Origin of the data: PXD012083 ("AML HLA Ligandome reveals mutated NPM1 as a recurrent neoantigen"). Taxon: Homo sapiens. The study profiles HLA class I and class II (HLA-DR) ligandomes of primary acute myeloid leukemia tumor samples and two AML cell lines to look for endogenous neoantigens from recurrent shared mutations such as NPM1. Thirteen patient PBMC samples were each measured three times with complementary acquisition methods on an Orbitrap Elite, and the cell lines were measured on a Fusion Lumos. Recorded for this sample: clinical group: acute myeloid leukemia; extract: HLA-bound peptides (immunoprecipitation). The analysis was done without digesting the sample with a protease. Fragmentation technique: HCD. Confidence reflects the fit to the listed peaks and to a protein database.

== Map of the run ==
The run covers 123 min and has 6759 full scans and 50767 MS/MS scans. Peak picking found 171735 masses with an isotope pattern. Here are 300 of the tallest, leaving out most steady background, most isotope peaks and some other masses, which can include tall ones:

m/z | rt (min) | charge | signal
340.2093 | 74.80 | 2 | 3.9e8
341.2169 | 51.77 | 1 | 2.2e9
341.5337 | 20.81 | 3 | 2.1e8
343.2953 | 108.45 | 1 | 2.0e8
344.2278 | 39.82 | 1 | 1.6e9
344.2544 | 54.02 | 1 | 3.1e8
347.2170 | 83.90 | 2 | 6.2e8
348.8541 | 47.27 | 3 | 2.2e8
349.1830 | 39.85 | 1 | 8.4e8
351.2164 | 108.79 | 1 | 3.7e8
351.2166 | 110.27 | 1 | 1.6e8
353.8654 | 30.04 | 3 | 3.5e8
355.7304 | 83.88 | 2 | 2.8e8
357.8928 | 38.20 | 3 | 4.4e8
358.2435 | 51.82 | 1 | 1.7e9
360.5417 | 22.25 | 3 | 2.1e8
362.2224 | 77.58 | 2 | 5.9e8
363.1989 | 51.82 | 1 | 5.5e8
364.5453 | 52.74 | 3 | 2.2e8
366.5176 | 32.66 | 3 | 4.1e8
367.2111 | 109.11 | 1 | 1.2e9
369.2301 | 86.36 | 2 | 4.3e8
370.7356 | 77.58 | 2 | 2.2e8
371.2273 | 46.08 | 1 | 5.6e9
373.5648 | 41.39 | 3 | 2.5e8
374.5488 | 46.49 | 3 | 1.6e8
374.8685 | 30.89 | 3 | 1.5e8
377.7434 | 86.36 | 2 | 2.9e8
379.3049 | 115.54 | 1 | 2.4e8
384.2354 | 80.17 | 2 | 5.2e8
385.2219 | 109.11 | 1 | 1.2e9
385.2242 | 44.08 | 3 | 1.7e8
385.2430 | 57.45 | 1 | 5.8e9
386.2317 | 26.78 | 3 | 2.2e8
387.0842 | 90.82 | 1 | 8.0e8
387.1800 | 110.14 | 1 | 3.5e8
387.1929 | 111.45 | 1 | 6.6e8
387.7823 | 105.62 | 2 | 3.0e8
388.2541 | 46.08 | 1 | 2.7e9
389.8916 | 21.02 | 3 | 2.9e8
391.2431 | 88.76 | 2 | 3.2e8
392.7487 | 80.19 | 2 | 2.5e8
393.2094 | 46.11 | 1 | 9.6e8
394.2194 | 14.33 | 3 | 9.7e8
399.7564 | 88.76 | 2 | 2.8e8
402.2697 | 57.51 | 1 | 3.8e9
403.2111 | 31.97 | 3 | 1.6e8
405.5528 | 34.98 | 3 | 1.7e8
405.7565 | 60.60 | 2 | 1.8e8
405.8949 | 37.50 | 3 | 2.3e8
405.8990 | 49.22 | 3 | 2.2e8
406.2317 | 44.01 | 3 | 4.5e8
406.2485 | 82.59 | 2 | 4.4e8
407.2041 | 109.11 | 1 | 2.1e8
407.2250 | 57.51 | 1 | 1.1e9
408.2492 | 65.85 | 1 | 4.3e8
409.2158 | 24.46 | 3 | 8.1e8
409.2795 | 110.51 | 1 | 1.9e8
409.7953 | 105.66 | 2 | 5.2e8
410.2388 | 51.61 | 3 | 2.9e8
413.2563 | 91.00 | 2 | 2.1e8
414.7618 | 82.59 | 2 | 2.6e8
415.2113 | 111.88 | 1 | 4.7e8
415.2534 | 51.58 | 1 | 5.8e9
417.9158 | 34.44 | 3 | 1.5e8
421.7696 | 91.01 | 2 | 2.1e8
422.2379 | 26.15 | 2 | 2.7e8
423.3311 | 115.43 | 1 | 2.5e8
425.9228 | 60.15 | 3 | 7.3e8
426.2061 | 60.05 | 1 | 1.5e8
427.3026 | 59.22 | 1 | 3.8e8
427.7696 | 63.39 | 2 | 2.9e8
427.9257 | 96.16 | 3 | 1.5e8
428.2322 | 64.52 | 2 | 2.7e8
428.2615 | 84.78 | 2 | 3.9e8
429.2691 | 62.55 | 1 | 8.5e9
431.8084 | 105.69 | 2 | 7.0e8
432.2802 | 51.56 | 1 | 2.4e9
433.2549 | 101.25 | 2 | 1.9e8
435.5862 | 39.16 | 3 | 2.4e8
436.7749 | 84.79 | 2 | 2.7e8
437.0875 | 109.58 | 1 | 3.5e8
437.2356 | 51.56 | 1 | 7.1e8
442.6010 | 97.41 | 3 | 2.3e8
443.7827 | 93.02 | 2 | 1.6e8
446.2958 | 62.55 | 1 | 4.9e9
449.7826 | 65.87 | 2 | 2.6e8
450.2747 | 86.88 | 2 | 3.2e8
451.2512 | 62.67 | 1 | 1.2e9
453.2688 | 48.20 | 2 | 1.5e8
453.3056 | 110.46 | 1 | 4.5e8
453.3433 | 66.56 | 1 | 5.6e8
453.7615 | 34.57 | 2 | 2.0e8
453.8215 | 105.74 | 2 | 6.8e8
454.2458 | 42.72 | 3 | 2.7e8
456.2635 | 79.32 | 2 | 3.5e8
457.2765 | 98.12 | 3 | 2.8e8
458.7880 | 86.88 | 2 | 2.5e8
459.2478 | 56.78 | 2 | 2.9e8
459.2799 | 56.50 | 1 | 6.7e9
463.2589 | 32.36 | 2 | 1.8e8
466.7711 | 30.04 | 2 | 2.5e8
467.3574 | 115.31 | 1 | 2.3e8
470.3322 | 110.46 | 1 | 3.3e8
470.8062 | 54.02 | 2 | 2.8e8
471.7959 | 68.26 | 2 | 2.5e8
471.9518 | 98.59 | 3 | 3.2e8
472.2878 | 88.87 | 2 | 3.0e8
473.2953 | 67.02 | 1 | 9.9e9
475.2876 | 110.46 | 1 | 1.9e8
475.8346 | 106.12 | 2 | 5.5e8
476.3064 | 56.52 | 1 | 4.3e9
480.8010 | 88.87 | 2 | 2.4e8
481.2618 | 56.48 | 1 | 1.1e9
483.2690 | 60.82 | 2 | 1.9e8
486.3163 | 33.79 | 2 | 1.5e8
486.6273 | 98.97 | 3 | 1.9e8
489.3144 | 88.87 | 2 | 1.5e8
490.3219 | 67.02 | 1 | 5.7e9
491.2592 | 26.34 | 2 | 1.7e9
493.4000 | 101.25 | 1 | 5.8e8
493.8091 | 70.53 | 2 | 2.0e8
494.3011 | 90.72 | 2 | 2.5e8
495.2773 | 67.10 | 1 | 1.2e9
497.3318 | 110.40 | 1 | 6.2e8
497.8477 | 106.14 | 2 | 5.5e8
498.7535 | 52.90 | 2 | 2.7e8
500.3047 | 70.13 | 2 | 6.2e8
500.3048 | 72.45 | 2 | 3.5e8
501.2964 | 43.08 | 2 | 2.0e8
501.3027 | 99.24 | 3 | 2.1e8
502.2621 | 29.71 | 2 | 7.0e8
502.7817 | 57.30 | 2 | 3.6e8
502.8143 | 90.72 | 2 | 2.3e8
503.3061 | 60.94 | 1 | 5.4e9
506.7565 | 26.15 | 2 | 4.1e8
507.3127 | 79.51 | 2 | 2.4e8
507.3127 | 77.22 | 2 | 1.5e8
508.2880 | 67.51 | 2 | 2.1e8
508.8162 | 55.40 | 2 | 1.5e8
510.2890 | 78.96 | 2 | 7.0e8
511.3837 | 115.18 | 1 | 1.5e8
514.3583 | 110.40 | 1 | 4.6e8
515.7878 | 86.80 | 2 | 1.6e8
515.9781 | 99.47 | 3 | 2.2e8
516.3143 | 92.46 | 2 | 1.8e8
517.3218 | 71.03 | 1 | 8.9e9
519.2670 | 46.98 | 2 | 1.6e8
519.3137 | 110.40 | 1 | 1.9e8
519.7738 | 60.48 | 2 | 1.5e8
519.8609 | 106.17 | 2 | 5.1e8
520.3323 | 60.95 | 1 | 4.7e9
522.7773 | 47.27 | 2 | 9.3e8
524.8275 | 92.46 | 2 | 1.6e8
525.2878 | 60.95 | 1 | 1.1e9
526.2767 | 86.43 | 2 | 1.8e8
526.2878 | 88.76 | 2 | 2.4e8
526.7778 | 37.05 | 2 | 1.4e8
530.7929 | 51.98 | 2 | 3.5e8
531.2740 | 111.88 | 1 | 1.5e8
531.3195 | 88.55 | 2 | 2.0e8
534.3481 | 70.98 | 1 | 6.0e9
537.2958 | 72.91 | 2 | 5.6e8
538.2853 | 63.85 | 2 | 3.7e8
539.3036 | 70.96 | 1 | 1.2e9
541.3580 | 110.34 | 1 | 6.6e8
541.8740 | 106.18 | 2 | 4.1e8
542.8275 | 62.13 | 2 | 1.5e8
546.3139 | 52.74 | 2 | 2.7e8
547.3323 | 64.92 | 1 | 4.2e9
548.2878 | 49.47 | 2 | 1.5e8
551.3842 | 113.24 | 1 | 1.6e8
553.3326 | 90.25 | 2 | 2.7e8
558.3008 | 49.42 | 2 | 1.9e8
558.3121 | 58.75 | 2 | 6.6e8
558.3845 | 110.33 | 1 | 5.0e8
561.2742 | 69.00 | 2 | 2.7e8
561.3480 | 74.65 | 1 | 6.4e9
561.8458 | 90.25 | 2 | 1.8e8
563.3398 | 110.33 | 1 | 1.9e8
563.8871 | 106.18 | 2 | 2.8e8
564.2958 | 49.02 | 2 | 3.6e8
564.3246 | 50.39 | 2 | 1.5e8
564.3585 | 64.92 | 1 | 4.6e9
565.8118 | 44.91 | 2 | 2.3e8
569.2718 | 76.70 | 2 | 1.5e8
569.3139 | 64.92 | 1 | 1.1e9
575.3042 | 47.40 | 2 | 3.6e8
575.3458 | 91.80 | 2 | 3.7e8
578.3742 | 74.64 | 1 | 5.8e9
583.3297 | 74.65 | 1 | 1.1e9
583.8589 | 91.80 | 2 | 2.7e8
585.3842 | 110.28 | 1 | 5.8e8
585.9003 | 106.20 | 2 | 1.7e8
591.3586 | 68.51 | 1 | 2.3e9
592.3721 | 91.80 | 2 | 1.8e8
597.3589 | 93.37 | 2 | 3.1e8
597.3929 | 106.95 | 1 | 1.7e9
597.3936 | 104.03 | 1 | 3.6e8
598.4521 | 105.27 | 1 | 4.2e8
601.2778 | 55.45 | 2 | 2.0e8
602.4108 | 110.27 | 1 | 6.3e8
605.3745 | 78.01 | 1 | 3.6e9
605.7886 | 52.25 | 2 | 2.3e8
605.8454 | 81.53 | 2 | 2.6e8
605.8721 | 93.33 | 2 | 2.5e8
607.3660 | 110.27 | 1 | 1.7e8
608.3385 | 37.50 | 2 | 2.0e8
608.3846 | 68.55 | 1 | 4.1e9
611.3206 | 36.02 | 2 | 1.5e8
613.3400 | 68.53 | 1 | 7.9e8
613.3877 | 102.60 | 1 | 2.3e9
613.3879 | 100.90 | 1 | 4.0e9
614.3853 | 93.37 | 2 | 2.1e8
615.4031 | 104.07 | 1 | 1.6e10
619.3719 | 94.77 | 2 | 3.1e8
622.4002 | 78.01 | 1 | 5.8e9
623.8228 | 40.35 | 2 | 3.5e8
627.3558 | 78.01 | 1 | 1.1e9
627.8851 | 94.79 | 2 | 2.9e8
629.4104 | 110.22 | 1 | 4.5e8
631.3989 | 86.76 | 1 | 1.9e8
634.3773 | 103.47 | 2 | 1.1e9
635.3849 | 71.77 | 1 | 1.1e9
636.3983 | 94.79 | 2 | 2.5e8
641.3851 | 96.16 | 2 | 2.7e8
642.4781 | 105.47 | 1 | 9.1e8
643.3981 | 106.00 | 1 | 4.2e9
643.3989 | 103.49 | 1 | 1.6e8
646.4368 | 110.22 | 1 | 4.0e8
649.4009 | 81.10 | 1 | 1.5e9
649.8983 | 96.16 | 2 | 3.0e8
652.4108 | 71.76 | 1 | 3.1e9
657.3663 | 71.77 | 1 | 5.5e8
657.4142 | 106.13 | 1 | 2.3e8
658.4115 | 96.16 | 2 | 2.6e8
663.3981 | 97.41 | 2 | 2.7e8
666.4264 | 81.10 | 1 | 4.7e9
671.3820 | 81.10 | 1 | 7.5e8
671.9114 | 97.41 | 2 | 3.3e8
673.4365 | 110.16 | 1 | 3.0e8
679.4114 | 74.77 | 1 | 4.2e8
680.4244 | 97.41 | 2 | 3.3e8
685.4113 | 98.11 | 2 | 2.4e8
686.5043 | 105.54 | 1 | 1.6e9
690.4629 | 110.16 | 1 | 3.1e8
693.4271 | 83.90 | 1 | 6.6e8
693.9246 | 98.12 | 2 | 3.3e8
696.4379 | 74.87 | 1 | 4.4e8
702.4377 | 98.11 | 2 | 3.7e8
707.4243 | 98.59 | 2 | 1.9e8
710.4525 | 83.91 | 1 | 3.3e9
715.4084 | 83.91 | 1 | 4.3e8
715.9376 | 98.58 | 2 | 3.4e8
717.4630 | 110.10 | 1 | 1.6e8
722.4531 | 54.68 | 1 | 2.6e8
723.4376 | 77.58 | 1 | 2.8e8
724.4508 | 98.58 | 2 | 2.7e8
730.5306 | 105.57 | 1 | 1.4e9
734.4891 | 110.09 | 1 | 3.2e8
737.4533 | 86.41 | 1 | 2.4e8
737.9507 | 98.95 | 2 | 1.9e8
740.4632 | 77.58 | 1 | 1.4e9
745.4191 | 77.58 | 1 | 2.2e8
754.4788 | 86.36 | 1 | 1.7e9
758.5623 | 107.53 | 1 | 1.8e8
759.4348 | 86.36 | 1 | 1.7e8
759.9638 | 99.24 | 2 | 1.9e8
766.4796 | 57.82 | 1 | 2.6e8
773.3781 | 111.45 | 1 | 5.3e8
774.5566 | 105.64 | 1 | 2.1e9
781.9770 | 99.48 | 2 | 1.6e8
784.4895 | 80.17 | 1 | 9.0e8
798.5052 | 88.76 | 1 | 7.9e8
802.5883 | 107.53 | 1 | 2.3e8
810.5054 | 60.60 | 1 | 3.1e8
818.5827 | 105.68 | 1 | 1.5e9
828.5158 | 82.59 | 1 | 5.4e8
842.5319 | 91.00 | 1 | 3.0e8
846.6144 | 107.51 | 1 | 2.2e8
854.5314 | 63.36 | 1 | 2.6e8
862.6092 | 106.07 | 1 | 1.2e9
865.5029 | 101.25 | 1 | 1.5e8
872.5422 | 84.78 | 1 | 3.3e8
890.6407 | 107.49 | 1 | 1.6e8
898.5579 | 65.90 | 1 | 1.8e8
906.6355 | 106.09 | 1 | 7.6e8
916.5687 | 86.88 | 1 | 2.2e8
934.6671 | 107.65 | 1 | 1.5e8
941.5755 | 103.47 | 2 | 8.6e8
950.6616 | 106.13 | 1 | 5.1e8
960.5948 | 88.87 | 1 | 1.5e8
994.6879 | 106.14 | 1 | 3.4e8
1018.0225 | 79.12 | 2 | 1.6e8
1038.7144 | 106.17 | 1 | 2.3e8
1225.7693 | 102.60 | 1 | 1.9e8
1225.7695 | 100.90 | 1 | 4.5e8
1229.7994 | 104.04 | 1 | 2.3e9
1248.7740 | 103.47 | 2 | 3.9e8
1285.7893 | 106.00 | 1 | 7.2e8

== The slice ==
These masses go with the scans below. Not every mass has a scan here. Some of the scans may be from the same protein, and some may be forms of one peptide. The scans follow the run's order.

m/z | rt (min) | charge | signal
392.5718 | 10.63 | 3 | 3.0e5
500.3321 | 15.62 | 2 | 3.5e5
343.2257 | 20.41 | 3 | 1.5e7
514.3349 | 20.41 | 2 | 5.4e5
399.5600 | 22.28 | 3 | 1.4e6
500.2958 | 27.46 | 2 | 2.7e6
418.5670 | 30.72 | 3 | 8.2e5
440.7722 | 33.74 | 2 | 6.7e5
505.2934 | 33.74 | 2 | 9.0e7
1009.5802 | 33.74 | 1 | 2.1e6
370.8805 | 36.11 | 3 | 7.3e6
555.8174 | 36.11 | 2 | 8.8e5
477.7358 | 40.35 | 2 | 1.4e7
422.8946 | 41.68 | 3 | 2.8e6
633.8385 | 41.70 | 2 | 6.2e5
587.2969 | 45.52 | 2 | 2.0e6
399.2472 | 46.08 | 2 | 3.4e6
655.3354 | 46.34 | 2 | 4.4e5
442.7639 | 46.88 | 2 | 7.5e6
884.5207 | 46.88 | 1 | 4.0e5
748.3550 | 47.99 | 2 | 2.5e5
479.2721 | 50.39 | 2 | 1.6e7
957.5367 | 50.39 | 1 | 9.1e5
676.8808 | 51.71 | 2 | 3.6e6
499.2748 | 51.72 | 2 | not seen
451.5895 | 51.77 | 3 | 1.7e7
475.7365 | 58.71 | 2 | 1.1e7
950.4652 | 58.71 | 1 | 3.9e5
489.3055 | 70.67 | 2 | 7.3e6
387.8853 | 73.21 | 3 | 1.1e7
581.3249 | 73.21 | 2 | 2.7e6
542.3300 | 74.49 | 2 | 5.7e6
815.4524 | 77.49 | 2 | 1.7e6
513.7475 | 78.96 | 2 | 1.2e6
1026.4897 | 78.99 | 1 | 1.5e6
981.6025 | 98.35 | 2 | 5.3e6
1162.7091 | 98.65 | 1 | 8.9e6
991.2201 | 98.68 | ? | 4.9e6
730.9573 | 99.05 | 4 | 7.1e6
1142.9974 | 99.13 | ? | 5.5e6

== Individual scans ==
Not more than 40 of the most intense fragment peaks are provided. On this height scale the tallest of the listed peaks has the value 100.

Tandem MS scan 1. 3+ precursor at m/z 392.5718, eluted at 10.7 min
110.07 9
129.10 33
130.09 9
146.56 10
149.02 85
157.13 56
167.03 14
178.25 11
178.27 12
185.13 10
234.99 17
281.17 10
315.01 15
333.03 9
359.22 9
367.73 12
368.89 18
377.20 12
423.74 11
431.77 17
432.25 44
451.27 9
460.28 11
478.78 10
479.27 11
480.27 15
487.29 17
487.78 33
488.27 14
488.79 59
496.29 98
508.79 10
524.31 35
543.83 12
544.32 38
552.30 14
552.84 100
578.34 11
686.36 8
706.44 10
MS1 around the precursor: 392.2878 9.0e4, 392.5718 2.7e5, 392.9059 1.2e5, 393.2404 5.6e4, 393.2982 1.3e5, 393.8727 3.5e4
Ions assigned: {"578.34": "y4", "706.44": "y5 +K", "431.77": "y6 2+ +R", "496.29": "y7 2+ +E", "552.84": "y8 2+ +L", "368.89": "y8 3+", "185.13": "b2 +AL", "451.27": "b7 2+", "129.10": "y1-H2O", "130.09": "y1-NH3", "487.29": "y7-H2O 2+", "487.78": "y7-NH3 2+", "543.83": "y8-H2O 2+", "544.32": "y8-NH3 2+", "157.13": "a2"}
Rank 1: ALERKFRQK
Posterior probability: 99%

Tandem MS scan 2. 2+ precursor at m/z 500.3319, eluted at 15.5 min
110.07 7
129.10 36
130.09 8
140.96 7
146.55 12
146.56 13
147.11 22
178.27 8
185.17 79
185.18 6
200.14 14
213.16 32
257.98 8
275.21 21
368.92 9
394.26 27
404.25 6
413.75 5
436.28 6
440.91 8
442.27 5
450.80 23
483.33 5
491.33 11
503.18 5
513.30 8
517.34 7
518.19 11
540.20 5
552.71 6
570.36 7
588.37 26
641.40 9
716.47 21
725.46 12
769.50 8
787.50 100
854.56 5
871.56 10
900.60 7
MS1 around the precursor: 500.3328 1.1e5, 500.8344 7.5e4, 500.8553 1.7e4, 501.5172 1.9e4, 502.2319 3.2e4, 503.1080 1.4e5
Ions assigned: {"147.11": "y1 +K", "275.21": "y2 +K", "404.25": "y3 +E", "517.34": "y4 +L", "588.37": "y5 +A", "716.47": "y6 +K", "787.50": "y7 +A", "394.26": "y7 2+", "900.60": "y8 +I", "450.80": "y8 2+", "213.16": "b2 +VI", "483.33": "b5 +AKA", "725.46": "b7 +LE", "129.10": "y1-H2O", "130.09": "y1-NH3", "570.36": "y5-H2O", "769.50": "y7-H2O", "185.17": "a2", "491.33": "precursor-H2O 2+", "200.14": "AK internal"}
Rank 1: VIAKALEKK
Posterior probability: 99%

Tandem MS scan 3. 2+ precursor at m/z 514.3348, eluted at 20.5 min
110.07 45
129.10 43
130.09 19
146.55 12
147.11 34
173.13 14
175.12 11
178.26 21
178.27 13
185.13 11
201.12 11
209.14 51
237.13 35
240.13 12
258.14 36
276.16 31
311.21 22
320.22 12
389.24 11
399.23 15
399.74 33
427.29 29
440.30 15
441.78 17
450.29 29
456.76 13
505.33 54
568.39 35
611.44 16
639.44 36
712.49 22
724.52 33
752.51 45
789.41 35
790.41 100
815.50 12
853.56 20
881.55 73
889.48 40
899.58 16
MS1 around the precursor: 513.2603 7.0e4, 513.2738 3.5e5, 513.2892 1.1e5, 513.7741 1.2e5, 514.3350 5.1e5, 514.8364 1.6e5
Ions assigned: {"147.11": "y1 +K", "276.16": "y2 +E", "389.24": "y3 +L", "440.30": "b4", "568.39": "b5 +K", "639.44": "b6 +A", "320.22": "b6 2+", "752.51": "b7 +L", "881.55": "b8 +E", "129.10": "y1-H2O", "130.09": "y1-NH3", "258.14": "y2-H2O", "853.56": "y8-H2O", "427.29": "y8-H2O 2+", "311.21": "b6-H2O 2+", "611.44": "a6", "724.52": "a7", "505.33": "precursor-H2O 2+", "185.13": "IA internal"}
Rank 1: RVIAKALEK
Posterior probability: 99%

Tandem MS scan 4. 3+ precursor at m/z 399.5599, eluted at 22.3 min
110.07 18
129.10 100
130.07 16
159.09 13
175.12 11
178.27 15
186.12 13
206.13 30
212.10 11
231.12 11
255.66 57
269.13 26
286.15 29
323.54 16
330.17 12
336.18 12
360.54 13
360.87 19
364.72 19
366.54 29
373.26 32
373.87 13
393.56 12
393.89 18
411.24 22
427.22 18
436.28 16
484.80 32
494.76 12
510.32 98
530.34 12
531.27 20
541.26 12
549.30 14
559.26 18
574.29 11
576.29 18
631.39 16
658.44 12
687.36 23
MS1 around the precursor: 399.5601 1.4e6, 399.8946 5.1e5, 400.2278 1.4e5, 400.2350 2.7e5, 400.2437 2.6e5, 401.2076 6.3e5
Ions assigned: {"373.26": "y3 +RVV", "510.32": "y4 +H", "255.66": "y4 2+", "286.15": "b2 +ER", "559.26": "b4 +WS", "687.36": "b5 +K", "269.13": "b2-NH3", "393.56": "precursor-H2O 3+", "393.89": "precursor-NH3 3+", "110.07": "immonium H", "159.09": "immonium W"}
Rank 1: ERWSKHRVV
Posterior probability: 99%

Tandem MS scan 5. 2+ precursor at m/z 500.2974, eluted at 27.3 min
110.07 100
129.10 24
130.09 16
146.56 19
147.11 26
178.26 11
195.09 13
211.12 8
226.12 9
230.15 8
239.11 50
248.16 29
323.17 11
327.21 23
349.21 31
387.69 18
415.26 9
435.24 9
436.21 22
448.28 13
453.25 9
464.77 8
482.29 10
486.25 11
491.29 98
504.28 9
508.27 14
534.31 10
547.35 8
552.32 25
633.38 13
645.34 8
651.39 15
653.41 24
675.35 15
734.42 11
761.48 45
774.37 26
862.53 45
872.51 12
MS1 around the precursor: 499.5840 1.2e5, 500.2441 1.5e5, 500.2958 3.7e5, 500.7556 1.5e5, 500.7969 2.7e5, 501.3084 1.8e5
Ions assigned: {"147.11": "y1 +K", "248.16": "y2 +T", "349.21": "y3 +T", "448.28": "y4 +V", "547.35": "y5 +V", "761.48": "y7 +TL", "862.53": "y8 +T", "239.11": "b2 +HT", "453.25": "b4 +TL", "552.32": "b5 +V", "651.39": "b6 +V", "129.10": "y1-H2O", "130.09": "y1-NH3", "230.15": "y2-H2O", "435.24": "b4-H2O", "534.31": "b5-H2O", "633.38": "b6-H2O", "734.42": "b7-H2O", "211.12": "a2", "491.29": "precursor-H2O 2+", "415.26": "TTLV internal", "110.07": "immonium H"}
Rank 1: HTTLVVTTK
Posterior probability: 99%

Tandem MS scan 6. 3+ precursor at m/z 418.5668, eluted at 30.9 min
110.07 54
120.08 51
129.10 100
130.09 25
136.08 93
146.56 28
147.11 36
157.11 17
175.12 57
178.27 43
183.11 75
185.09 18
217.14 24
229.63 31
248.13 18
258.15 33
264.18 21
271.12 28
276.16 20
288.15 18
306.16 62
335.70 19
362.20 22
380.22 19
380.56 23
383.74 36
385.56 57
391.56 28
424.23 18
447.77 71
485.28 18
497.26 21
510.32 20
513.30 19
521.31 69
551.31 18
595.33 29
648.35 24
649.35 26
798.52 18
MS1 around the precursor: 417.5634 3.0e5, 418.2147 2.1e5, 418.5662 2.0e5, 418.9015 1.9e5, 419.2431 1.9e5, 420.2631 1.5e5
Ions assigned: no assignments
Rank 1: unassigned

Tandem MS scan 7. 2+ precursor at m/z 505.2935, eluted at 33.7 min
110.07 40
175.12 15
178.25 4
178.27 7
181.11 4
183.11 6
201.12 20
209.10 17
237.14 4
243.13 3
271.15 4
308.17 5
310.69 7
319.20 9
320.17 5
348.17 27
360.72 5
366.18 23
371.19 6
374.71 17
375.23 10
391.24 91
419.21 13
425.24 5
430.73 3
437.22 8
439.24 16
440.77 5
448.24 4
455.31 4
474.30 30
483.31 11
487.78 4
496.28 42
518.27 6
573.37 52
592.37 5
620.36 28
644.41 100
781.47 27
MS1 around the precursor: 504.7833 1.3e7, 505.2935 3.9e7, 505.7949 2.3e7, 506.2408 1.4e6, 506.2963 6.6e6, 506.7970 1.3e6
Ions assigned: {"175.12": "y1 +R", "474.30": "y4 +VTV", "573.37": "y5 +V", "644.41": "y6 +A", "781.47": "y7 +H", "391.24": "y7 2+", "440.77": "y8 2+ +V", "366.18": "b3 +EVH", "437.22": "b4 +A", "348.17": "b3-H2O", "419.21": "b4-H2O", "518.27": "b5-H2O", "201.12": "a2", "496.28": "precursor-H2O 2+", "181.11": "HA-CO internal", "209.10": "HA internal", "237.14": "VH internal", "308.17": "VHA internal", "110.07": "immonium H"}
Rank 1: EVHAVVTVR
Posterior probability: 99%

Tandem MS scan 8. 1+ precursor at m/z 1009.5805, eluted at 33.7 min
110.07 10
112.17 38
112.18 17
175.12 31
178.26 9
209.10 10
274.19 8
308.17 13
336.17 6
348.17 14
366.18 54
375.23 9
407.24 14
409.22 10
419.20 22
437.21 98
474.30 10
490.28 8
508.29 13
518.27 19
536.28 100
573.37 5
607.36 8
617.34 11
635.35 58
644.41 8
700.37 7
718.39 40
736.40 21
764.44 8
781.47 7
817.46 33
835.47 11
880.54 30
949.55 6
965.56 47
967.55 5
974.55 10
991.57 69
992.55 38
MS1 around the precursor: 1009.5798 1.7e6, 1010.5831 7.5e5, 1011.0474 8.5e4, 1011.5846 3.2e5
Same neutral mass as scan 7, in a different charge state and at about the same time. Shared peaks include that scan's b3, b4, y1, y4, y5, y6 and y7.
Ions assigned: {"175.12": "y1 +R", "274.19": "y2 +V", "375.23": "y3 +T", "474.30": "y4 +V", "573.37": "y5 +V", "644.41": "y6 +A", "781.47": "y7 +H", "880.54": "y8 +V", "366.18": "b3 +EVH", "437.21": "b4 +A", "536.28": "b5 +V", "635.35": "b6 +V", "736.40": "b7 +T", "835.47": "b8 +V", "764.44": "y7-NH3", "419.20": "b4-H2O", "518.27": "b5-H2O", "617.34": "b6-H2O", "718.39": "b7-H2O", "817.46": "b8-H2O", "409.22": "a4", "508.29": "a5", "607.36": "a6", "991.57": "precursor-H2O", "992.55": "precursor-NH3", "209.10": "HA internal", "308.17": "VHA internal", "407.24": "VHAV internal", "110.07": "immonium H"}
Rank 1: EVHAVVTVR
Posterior probability: 99%

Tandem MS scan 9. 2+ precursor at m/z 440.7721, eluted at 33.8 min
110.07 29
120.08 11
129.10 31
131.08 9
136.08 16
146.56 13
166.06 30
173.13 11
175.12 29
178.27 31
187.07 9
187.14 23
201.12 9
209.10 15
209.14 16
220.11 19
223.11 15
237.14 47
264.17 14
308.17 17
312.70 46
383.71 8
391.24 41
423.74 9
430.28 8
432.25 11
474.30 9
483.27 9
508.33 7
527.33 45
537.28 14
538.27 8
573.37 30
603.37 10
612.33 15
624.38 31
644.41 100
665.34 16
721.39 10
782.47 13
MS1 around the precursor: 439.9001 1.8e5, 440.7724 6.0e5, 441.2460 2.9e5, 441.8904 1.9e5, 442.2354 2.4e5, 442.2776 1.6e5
Relative to scan 7, the neutral mass is about 129.04 Da lighter. Recurring here: that scan's y1, y4, y5, y6 and y7 2+. Shifted by that mass: scan 7's b3 to 237.14 (b2 here), b4 to 308.17 (b3 here).
Ions assigned: {"175.12": "y1 +R", "474.30": "y4 +VTV", "573.37": "y5 +V", "644.41": "y6 +A", "391.24": "y7 2+ +H", "237.14": "b2 +VH", "308.17": "b3 +A", "209.14": "a2", "110.07": "immonium H"}
Rank 1: VHAVVTVR
Posterior probability: 99%

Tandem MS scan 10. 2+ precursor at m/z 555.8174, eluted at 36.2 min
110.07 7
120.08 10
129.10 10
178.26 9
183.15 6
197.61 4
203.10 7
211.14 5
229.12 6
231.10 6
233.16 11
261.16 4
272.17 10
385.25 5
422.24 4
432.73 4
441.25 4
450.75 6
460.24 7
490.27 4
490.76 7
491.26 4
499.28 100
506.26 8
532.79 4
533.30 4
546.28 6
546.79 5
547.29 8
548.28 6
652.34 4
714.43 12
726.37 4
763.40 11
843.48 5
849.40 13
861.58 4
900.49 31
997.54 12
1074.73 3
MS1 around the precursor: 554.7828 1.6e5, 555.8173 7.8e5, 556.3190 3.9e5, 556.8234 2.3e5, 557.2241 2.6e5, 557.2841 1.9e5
Ions assigned: {"272.17": "y2 +PR", "385.25": "y3 +I", "714.43": "y6 +SNK", "843.48": "y7 +E", "422.24": "y7 2+", "900.49": "y8 +G", "450.75": "y8 2+", "997.54": "y9 +P", "499.28": "y9 2+", "211.14": "b2 +LP", "726.37": "b7", "490.27": "y9-H2O 2+", "490.76": "y9-NH3 2+", "460.24": "b9-NH3 2+", "183.15": "a2", "547.29": "precursor-NH3 2+"}
Rank 1: LPGESNKIPR
Posterior probability: 99%

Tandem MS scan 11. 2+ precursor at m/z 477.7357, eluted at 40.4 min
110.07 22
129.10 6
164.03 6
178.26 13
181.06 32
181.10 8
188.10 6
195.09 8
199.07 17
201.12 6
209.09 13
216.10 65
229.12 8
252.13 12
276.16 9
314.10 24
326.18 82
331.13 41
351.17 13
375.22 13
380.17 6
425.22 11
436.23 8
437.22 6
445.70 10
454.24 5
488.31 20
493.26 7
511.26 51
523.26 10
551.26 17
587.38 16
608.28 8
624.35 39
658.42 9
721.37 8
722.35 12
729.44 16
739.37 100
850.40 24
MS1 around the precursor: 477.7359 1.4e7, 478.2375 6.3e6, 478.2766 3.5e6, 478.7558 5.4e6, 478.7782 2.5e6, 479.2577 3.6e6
Ions assigned: {"326.18": "y3 +HGL", "454.24": "y4 +Q", "511.26": "y5 +G", "624.35": "y6 +L", "739.37": "y7 +D", "216.10": "b2 +SQ", "331.13": "b3 +D", "436.23": "y4-H2O", "437.22": "y4-NH3", "721.37": "y7-H2O", "722.35": "y7-NH3", "850.40": "y8-NH3", "425.22": "y8-H2O 2+", "199.07": "b2-NH3", "314.10": "b3-NH3", "188.10": "a2", "195.09": "HG internal", "201.12": "DL-CO internal", "229.12": "DL internal", "380.17": "GQHG internal", "110.07": "immonium H"}
Rank 1: SQDLGQHGL
Posterior probability: 99%

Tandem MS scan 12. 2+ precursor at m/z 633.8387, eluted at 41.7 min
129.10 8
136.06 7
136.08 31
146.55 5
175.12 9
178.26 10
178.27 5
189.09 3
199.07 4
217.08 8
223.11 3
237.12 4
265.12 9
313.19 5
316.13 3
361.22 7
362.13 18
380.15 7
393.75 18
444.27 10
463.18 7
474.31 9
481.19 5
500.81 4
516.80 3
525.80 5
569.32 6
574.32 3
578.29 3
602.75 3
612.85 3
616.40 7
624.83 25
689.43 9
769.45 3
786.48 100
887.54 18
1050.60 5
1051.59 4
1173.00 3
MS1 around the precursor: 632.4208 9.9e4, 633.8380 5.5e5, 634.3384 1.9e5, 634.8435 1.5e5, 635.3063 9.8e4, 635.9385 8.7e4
Ions assigned: {"175.12": "y1 +R", "361.22": "y3 +SV", "474.31": "y4 +I", "689.43": "y6 +SK", "786.48": "y7 +P", "393.75": "y7 2+", "887.54": "y8 +T", "444.27": "y8 2+", "1050.60": "y9 +Y", "525.80": "y9 2+", "569.32": "y10 2+ +S", "217.08": "b2 +ES", "380.15": "b3 +Y", "481.19": "b4 +T", "769.45": "y7-NH3", "516.80": "y9-H2O 2+", "199.07": "b2-H2O", "362.13": "b3-H2O", "463.18": "b4-H2O", "189.09": "a2", "624.83": "precursor-H2O 2+", "237.12": "YT-CO internal", "265.12": "YT internal", "313.19": "PSK internal", "136.08": "immonium Y"}
Rank 1: ESYTPSKISVR
Posterior probability: 99%

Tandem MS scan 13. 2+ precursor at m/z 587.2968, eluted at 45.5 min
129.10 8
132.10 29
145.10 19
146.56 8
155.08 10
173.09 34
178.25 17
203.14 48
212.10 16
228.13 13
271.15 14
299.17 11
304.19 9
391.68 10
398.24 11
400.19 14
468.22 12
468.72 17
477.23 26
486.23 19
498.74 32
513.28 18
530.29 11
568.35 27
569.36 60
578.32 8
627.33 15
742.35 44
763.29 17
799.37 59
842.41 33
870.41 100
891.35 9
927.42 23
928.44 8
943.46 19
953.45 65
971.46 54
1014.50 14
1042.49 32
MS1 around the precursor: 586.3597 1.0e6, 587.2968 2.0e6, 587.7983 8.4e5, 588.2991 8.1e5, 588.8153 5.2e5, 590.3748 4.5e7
Ions assigned: {"132.10": "y1 +L", "203.14": "y2 +A", "304.19": "y3 +T", "271.15": "b2 +NR", "513.28": "b4 +LE", "627.33": "b5 +N", "742.35": "b6 +D", "799.37": "b7 +G", "400.19": "b7 2+", "870.41": "b8 +A", "971.46": "b9 +T", "486.23": "b9 2+", "1042.49": "b10 +A", "391.68": "b7-NH3 2+", "953.45": "b9-H2O", "477.23": "b9-H2O 2+", "842.41": "a8", "943.46": "a9", "1014.50": "a10", "145.10": "AT-CO internal", "155.08": "AT-H2O internal", "173.09": "AT internal"}
Rank 1: NRLENDGATAL
Posterior probability: 99%

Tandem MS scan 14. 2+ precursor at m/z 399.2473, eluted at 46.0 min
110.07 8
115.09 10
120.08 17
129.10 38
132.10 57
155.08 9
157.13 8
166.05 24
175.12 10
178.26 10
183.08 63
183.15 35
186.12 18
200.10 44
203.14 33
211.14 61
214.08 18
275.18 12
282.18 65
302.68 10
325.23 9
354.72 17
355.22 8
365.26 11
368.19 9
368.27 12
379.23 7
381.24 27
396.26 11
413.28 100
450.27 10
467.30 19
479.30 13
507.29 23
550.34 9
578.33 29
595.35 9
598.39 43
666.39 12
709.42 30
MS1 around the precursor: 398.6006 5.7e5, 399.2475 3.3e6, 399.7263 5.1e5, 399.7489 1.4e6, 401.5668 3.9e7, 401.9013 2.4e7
Ions assigned: {"132.10": "y1 +L", "203.14": "y2 +A", "413.28": "y4 +PL", "598.39": "y6 +GK", "200.10": "b2 +AQ", "595.35": "b6", "666.39": "b7 +A", "709.42": "y7-NH3", "183.08": "b2-NH3", "368.19": "b4-NH3", "578.33": "b6-NH3", "183.15": "PL-CO internal", "186.12": "GK internal", "211.14": "PL internal", "282.18": "PLA internal", "396.26": "GKPL internal"}
Rank 1: AQGKPLAL
Posterior probability: 80%
Could also be: another sequence or form [20%]

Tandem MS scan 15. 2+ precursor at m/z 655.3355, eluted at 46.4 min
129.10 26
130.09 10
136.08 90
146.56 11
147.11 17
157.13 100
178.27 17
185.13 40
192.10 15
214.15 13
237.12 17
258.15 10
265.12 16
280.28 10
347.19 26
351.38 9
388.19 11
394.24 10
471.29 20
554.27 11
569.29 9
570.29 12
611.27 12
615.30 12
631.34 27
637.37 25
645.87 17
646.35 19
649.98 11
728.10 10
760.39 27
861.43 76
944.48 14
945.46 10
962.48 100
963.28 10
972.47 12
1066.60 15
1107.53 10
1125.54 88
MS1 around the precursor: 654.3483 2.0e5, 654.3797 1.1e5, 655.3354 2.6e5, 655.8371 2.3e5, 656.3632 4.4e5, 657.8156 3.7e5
Ions assigned: {"147.11": "y1 +K", "347.19": "y3 +AE", "631.34": "y6 +NGI", "760.39": "y7 +E", "861.43": "y8 +T", "962.48": "y9 +T", "1125.54": "y10 +Y", "185.13": "b2 +AI", "129.10": "y1-H2O", "130.09": "y1-NH3", "258.15": "y2-H2O", "944.48": "y9-H2O", "1107.53": "y10-H2O", "554.27": "y10-H2O 2+", "945.46": "b9-H2O", "157.13": "a2", "237.12": "YT-CO internal", "265.12": "YT internal", "136.08": "immonium Y"}
Rank 1: AIYTTENGIAEK
Posterior probability: 99%

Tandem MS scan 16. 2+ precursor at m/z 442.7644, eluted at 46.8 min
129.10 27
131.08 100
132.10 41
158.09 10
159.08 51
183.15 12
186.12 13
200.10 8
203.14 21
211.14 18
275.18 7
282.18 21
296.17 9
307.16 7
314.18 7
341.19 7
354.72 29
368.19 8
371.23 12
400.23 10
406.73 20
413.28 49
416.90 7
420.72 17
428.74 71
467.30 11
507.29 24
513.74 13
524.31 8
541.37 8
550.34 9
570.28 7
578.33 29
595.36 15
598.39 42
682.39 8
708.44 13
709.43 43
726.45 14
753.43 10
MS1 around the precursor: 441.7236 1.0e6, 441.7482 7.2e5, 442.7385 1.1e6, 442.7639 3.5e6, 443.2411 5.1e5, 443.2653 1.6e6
Ions assigned: {"132.10": "y1 +L", "203.14": "y2 +A", "413.28": "y4 +PL", "541.37": "y5 +K", "598.39": "y6 +G", "726.45": "y7 +Q", "159.08": "b2 +SA", "682.39": "b7", "753.43": "b8 +A", "709.43": "y7-NH3", "131.08": "a2", "183.15": "PL-CO internal", "186.12": "GK internal", "200.10": "AQ internal", "211.14": "PL internal", "282.18": "PLA internal", "314.18": "QGK internal"}
Rank 1: SAQGKPLAL
Posterior probability: 99%

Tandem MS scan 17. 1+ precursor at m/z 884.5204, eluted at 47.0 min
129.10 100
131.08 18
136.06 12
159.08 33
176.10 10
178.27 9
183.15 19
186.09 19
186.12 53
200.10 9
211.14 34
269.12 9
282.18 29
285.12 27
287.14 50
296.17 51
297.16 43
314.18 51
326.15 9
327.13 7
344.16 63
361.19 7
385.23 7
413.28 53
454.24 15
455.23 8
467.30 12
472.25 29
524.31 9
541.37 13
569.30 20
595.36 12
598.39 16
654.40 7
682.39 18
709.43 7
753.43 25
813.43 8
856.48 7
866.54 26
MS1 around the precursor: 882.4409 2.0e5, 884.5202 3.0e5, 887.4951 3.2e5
The same neutral mass as scan 16, at another charge and at about the same time. Shared peaks include that scan's b2, b7, b8, y4, y5 and y6.
Ions assigned: {"413.28": "y4", "541.37": "y5 +K", "598.39": "y6 +G", "159.08": "b2 +SA", "287.14": "b3 +Q", "344.16": "b4 +G", "472.25": "b5 +K", "569.30": "b6 +P", "682.39": "b7 +L", "753.43": "b8 +A", "709.43": "y7-NH3", "326.15": "b4-H2O", "327.13": "b4-NH3", "454.24": "b5-H2O", "455.23": "b5-NH3", "131.08": "a2", "183.15": "PL-CO internal", "186.09": "QG internal", "186.12": "GK internal", "200.10": "AQ internal", "211.14": "PL internal", "282.18": "PLA internal", "314.18": "QGK internal"}
Rank 1: SAQGKPLAL
Posterior probability: 99%

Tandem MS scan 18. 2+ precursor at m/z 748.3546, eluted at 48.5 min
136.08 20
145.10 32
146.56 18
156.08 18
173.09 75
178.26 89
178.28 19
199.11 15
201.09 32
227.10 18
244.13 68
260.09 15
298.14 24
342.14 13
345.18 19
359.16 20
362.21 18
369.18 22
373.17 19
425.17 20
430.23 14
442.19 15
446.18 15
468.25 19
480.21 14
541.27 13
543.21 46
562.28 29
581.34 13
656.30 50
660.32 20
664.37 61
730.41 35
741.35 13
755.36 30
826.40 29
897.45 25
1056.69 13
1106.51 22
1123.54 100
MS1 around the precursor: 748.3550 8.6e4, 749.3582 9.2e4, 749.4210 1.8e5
Ions assigned: no assignments
Rank 1: no confident match

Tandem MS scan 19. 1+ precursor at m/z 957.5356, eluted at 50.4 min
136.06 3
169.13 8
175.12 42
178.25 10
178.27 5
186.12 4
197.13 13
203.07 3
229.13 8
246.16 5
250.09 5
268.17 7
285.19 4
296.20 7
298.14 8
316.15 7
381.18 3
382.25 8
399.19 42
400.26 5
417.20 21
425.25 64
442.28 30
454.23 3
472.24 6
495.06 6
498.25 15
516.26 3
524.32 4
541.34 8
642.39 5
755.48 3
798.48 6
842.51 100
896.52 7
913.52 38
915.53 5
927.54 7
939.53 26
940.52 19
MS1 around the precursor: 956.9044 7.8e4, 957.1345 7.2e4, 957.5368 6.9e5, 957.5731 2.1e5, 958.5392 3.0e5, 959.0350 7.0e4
Ions assigned: {"175.12": "y1 +R", "246.16": "y2 +A", "442.28": "y4 +PV", "541.34": "y5 +V", "642.39": "y6 +T", "755.48": "y7 +I", "842.51": "y8 +S", "203.07": "b2 +DS", "316.15": "b3 +I", "417.20": "b4 +T", "516.26": "b5 +V", "425.25": "y4-NH3", "524.32": "y5-NH3", "399.19": "b4-H2O", "498.25": "b5-H2O", "939.53": "precursor-H2O", "940.52": "precursor-NH3", "169.13": "VP-CO internal", "197.13": "VP internal", "268.17": "PVA internal", "296.20": "VPV internal"}
Rank 1: DSITVPVAR
Posterior probability: 99%

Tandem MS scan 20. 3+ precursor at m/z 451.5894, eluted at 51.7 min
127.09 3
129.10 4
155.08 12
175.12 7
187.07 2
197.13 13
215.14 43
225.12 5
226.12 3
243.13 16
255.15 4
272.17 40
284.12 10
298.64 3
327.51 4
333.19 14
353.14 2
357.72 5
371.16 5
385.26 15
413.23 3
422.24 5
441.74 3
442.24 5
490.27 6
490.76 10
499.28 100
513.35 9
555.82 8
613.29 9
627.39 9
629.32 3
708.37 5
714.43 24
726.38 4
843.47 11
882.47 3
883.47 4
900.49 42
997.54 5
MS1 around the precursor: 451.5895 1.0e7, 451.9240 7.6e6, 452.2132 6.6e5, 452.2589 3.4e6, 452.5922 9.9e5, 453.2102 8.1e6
Against scan 10, the neutral mass is about 242.13 Da heavier. Shared peaks include that scan's y2, y3, y6, y7, y7 2+, y8, y9 and y9 2+.
Ions assigned: {"175.12": "y1 +R", "272.17": "y2 +P", "385.26": "y3 +I", "513.35": "y4 +K", "627.39": "y5 +N", "714.43": "y6 +S", "357.72": "y6 2+", "843.47": "y7 +E", "422.24": "y7 2+", "900.49": "y8 +G", "997.54": "y9 +P", "499.28": "y9 2+", "333.19": "y9 3+", "555.82": "y10 2+ +L", "243.13": "b2 +EL", "255.15": "y2-NH3", "413.23": "y7-H2O 2+", "883.47": "y8-NH3", "441.74": "y8-H2O 2+", "442.24": "y8-NH3 2+", "490.27": "y9-H2O 2+", "490.76": "y9-NH3 2+", "225.12": "b2-H2O", "215.14": "a2", "127.09": "PG-CO internal", "155.08": "PG internal", "187.07": "GE internal", "284.12": "PGE internal", "371.16": "PGES internal", "613.29": "PGESNK internal"}
Rank 1: ELLPGESNKIPR
Posterior probability: 99%

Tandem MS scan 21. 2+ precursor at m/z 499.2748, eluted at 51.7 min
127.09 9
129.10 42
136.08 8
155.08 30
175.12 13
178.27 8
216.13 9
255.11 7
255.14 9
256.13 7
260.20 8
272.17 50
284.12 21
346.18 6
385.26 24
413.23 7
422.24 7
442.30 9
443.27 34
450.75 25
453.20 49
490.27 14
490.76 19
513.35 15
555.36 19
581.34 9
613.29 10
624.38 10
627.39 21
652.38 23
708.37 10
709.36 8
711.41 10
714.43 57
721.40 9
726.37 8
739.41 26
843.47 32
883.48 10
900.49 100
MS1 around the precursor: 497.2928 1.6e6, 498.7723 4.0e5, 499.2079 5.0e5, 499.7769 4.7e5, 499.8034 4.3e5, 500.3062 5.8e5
Relative to scan 10, this peptide measures about 113.09 Da lighter. Recurring here: scan 10's y2, y3, y6, y7, y7 2+, y8 and y8 2+. Shifted by that mass: that scan's b7 to 613.29 (b6 here).
Ions assigned: {"175.12": "y1 +R", "272.17": "y2 +P", "385.26": "y3 +I", "513.35": "y4 +K", "627.39": "y5 +N", "714.43": "y6 +S", "843.47": "y7 +E", "422.24": "y7 2+", "900.49": "y8 +G", "450.75": "y8 2+", "155.08": "b2 +PG", "284.12": "b3 +E", "613.29": "b6 +SNK", "726.37": "b7 +I", "255.14": "y2-NH3", "413.23": "y7-H2O 2+", "708.37": "b7-H2O", "709.36": "b7-NH3", "127.09": "a2", "256.13": "a3", "490.27": "precursor-H2O 2+", "490.76": "precursor-NH3 2+"}
Rank 1: PGESNKIPR
Posterior probability: 99%

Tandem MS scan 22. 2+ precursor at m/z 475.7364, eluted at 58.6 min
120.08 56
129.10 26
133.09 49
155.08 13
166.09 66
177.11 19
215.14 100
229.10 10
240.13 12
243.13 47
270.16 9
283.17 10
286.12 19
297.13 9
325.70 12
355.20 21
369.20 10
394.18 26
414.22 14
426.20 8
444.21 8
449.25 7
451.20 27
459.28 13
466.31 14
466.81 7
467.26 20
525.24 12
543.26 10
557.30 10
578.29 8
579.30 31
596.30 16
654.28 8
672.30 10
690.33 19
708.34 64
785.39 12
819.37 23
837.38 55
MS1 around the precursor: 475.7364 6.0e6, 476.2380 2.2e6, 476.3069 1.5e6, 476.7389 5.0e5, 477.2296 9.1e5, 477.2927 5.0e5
Ions assigned: {"166.09": "y1 +F", "297.13": "y2 +M", "394.18": "y3 +P", "451.20": "y4 +G", "579.30": "y5 +K", "708.34": "y6 +E", "837.38": "y7 +E", "243.13": "b2 +LE", "785.39": "b7", "690.33": "y6-H2O", "819.37": "y7-H2O", "215.14": "a2", "155.08": "GP internal", "229.10": "PM internal", "286.12": "GPM internal", "414.22": "KGPM internal", "444.21": "EEKG internal", "120.08": "immonium F"}
Rank 1: LEEKGPMF
Posterior probability: 99%

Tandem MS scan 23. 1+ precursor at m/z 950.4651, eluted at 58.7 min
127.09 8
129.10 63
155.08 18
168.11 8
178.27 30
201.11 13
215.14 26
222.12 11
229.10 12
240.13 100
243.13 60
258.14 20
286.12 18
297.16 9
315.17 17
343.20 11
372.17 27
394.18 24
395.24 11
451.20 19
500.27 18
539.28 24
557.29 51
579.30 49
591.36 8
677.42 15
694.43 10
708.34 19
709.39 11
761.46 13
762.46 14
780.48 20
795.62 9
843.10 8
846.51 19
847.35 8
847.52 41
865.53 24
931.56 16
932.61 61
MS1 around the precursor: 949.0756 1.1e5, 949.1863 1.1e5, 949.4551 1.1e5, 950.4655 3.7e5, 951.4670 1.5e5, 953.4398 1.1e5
The same neutral mass as scan 22, in a different charge state and at about the same time. Recurring here: scan 22's b2, y3, y4, y5 and y6.
Ions assigned: {"394.18": "y3 +PMF", "451.20": "y4 +G", "579.30": "y5 +K", "708.34": "y6 +E", "243.13": "b2 +LE", "372.17": "b3 +E", "500.27": "b4 +K", "557.29": "b5 +G", "539.28": "b5-H2O", "215.14": "a2", "286.12": "GPM internal", "297.16": "EKG-H2O internal", "315.17": "EKG internal"}
Rank 1: LEEKGPMF
Posterior probability: 99%

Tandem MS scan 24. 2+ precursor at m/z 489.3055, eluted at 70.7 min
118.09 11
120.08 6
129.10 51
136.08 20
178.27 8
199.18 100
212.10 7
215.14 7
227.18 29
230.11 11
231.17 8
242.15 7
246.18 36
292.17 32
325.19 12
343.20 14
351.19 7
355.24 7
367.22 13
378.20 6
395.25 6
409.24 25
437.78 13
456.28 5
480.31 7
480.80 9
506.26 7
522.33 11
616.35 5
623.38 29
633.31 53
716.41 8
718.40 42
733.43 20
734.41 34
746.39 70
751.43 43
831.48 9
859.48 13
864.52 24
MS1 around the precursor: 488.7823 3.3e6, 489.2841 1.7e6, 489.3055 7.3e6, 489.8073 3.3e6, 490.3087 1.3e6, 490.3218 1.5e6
Ions assigned: {"118.09": "y1 +V", "246.18": "y2 +K", "409.24": "y3 +Y", "522.33": "y4 +L", "623.38": "y5 +T", "751.43": "y6 +Q", "864.52": "y7 +L", "227.18": "b2 +LL", "355.24": "b3 +Q", "456.28": "b4 +T", "733.43": "y6-H2O", "734.41": "y6-NH3", "367.22": "y6-H2O 2+", "199.18": "a2", "212.10": "QT-H2O internal", "215.14": "TL internal", "230.11": "QT internal", "242.15": "LQ internal", "292.17": "YK internal", "325.19": "LQT-H2O internal", "343.20": "LQT internal", "378.20": "TLY internal", "506.26": "QTLY internal", "136.08": "immonium Y"}
Rank 1: LLQTLYKV
Posterior probability: 99%

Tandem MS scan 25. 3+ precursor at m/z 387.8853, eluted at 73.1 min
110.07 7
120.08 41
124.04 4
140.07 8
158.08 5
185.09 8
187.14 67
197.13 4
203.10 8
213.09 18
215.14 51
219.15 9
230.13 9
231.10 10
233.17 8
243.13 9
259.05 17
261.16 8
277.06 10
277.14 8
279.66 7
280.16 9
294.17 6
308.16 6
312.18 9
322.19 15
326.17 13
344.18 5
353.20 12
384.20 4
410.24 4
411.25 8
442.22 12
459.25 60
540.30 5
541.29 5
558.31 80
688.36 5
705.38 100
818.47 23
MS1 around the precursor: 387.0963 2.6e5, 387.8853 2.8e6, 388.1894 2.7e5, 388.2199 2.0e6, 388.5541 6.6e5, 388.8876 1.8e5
Ions assigned: {"322.19": "y2 +RF", "459.25": "y3 +H", "230.13": "y3 2+", "558.31": "y4 +V", "279.66": "y4 2+", "705.38": "y5 +F", "353.20": "y5 2+", "818.47": "y6 +L", "243.13": "b2 +LE", "344.18": "b3 +T", "442.22": "y3-NH3", "540.30": "y4-H2O", "541.29": "y4-NH3", "688.36": "y5-NH3", "326.17": "b3-H2O", "215.14": "a2", "203.10": "ET-CO internal", "213.09": "ET-H2O internal", "231.10": "ET internal", "233.17": "LF-CO internal", "261.16": "LF internal", "384.20": "FVH internal", "110.07": "immonium H", "120.08": "immonium F"}
Rank 1: LETLFVHRF
Posterior probability: 99%

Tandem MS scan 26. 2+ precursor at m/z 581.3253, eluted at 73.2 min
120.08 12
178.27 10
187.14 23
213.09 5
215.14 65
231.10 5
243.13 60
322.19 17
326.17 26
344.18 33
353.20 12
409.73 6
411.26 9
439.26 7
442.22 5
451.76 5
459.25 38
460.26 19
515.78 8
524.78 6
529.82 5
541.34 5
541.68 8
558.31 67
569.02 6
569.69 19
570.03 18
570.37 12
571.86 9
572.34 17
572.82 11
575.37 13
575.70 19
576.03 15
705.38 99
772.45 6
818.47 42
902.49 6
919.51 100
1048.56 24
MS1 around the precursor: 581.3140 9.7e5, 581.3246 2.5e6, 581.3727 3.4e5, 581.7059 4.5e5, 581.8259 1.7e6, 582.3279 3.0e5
Same neutral mass as scan 25, in a different charge state and at about the same time. Recurring here: scan 25's b2, b3, y2, y3, y4, y5, y5 2+ and y6.
Ions assigned: {"322.19": "y2 +RF", "459.25": "y3 +H", "558.31": "y4 +V", "705.38": "y5 +F", "353.20": "y5 2+", "818.47": "y6 +L", "409.73": "y6 2+", "919.51": "y7 +T", "460.26": "y7 2+", "1048.56": "y8 +E", "524.78": "y8 2+", "243.13": "b2 +LE", "344.18": "b3 +T", "442.22": "y3-NH3", "902.49": "y7-NH3", "515.78": "y8-H2O 2+", "326.17": "b3-H2O", "439.26": "b4-H2O", "215.14": "a2", "213.09": "ET-H2O internal", "231.10": "ET internal", "120.08": "immonium F"}
Rank 1: LETLFVHRF
Posterior probability: 99%

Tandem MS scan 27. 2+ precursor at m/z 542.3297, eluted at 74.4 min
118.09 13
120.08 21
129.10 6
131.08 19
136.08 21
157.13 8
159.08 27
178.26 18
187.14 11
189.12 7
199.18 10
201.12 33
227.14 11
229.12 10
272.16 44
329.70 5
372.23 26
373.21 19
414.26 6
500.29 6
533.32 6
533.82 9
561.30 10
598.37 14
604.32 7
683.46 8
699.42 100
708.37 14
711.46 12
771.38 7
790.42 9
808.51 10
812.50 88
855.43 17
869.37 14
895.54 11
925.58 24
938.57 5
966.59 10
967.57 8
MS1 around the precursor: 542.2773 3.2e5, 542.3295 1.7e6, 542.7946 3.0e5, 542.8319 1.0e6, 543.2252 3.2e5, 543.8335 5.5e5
Ions assigned: {"118.09": "y1 +V", "189.12": "y2 +A", "373.21": "y4 +PS", "699.42": "y7 +GRI", "812.50": "y8 +L", "925.58": "y9 +L", "159.08": "b2 +SA", "272.16": "b3 +L", "598.37": "b6 +LGR", "711.46": "b7 +I", "808.51": "b8 +P", "895.54": "b9 +S", "131.08": "a2", "683.46": "a7", "533.32": "precursor-H2O 2+", "533.82": "precursor-NH3 2+"}
Rank 1: SALLGRIPSAV
Posterior probability: 99%

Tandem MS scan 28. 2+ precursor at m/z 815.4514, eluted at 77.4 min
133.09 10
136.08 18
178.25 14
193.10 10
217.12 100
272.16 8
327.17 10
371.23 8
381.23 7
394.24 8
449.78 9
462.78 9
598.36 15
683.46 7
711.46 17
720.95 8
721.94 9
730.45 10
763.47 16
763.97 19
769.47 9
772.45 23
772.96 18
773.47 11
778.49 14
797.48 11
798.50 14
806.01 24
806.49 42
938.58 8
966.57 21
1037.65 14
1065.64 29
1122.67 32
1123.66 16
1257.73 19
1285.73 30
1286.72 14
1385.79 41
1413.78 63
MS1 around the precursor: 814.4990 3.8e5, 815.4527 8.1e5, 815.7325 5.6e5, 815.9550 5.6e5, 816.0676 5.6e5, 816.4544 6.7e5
Against scan 27, this peptide measures about 546.24 Da heavier. Shared peaks include scan 27's b3, b6 and b7.
Ions assigned: {"217.12": "y2 +PT", "272.16": "b3 +SAL", "598.36": "b6 +LGR", "711.46": "b7 +I", "966.57": "b10 +PSA", "1065.64": "b11 +V", "1122.67": "b12 +G", "1285.73": "b13 +Y", "1413.78": "b14 +Q", "327.17": "y3-H2O", "683.46": "a7", "938.58": "a10", "1037.65": "a11", "1257.73": "a13", "1385.79": "a14", "136.08": "immonium Y"}
Rank 1: SALLGRIPSAVGYQPT
Posterior probability: 99%

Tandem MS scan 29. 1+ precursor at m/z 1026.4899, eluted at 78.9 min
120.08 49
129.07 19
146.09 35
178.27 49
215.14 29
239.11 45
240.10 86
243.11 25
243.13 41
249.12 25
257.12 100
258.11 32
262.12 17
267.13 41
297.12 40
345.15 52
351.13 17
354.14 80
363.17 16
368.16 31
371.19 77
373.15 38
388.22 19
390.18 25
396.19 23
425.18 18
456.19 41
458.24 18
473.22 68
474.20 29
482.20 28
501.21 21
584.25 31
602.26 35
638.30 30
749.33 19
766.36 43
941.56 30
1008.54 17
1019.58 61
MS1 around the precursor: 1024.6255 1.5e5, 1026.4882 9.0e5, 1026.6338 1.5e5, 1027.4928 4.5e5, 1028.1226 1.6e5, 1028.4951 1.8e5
Ions assigned: {"267.13": "y2 +TF", "243.13": "b2 +IE", "371.19": "b3 +Q", "249.12": "y2-H2O", "396.19": "y3-H2O", "638.30": "y6-H2O", "766.36": "y7-H2O", "215.14": "a2", "243.11": "QGG internal", "262.12": "GGF internal", "363.17": "GGFT internal", "390.18": "QGGF internal", "120.08": "immonium F"}
Rank 1: IEQQGGFTF
Posterior probability: 90%

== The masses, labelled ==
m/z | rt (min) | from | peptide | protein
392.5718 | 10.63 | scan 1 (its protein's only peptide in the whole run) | ALERKFRQK | MSX2 (or a close relative) (rests on one peptide)
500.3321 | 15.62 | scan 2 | VIAKALEKK | RANGAP1
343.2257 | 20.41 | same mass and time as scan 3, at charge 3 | RVIAKALEK | RANGAP1
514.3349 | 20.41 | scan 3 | RVIAKALEK | RANGAP1
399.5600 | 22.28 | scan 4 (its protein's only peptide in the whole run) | ERWSKHRVV | DYNC1I2 (rests on one peptide)
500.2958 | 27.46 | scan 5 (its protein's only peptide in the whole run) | HTTLVVTTK | SLC9A8 (rests on one peptide)
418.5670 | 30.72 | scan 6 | no label | -
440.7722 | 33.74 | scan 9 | VHAVVTVR | AP2S1
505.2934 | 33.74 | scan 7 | EVHAVVTVR | AP2S1
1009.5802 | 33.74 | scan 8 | EVHAVVTVR | AP2S1
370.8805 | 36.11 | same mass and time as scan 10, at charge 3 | LPGESNKIPR | SRGN
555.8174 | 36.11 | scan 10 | LPGESNKIPR | SRGN
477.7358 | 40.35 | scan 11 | SQDLGQHGL | SRGN
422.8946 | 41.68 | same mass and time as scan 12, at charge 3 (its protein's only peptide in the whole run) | ESYTPSKISVR | ANAPC10 (rests on one peptide)
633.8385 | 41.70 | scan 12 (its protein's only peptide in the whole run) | ESYTPSKISVR | ANAPC10 (rests on one peptide)
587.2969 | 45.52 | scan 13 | NRLENDGATAL | RANGAP1
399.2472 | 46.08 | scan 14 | AQGKPLAL (uncertain) | RANGAP1, if the peptide is right
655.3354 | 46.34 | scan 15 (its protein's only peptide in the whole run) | AIYTTENGIAEK | SLC23A2 (rests on one peptide)
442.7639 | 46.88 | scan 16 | SAQGKPLAL | RANGAP1
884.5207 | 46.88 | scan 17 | SAQGKPLAL | RANGAP1
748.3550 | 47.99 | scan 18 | no label | -
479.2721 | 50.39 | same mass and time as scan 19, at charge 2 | DSITVPVAR | AP3B1
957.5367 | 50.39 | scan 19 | DSITVPVAR | AP3B1
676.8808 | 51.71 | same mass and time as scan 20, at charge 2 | ELLPGESNKIPR | SRGN
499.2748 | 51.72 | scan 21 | PGESNKIPR | SRGN
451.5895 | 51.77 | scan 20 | ELLPGESNKIPR | SRGN
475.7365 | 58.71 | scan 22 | LEEKGPMF | SRGN
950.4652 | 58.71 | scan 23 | LEEKGPMF | SRGN
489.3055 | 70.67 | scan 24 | LLQTLYKV | RANGAP1
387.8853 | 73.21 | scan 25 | LETLFVHRF | TECR
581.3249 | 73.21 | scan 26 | LETLFVHRF | TECR
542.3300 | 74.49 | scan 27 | SALLGRIPSAV | ATP5F1B
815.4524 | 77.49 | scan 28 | SALLGRIPSAVGYQPT | ATP5F1B
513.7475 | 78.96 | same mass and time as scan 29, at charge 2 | IEQQGGFTF | IPO8
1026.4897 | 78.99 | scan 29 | IEQQGGFTF | IPO8
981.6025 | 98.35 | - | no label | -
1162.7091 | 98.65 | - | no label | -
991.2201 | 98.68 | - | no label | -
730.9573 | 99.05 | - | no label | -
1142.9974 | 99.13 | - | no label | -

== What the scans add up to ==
- Scans 2, 3, 13, 16, 17 and 24: 5 peptides of Ran GTPase-activating protein 1 (RANGAP1, P46060). These scans cover residues 67-76, 174-182, 190-200 and 580-587 of its 587 residues. Scan 14 may belong here too.
- Scans 7, 8 and 9: 2 peptides of AP-2 complex subunit sigma (AP2S1, P53680). These scans cover residues 34-42 of its 142 residues.
- Scans 10, 11, 20, 21, 22 and 23: 5 peptides of Serglycin (SRGN, P10124). These scans cover residues 50-69 and 144-152 of its 158 residues.
- Scans 27 and 28: 2 peptides of ATP synthase F(1) complex subunit beta, mitochondrial (ATP5F1B, P06576). These scans cover residues 319-334 of its 529 residues.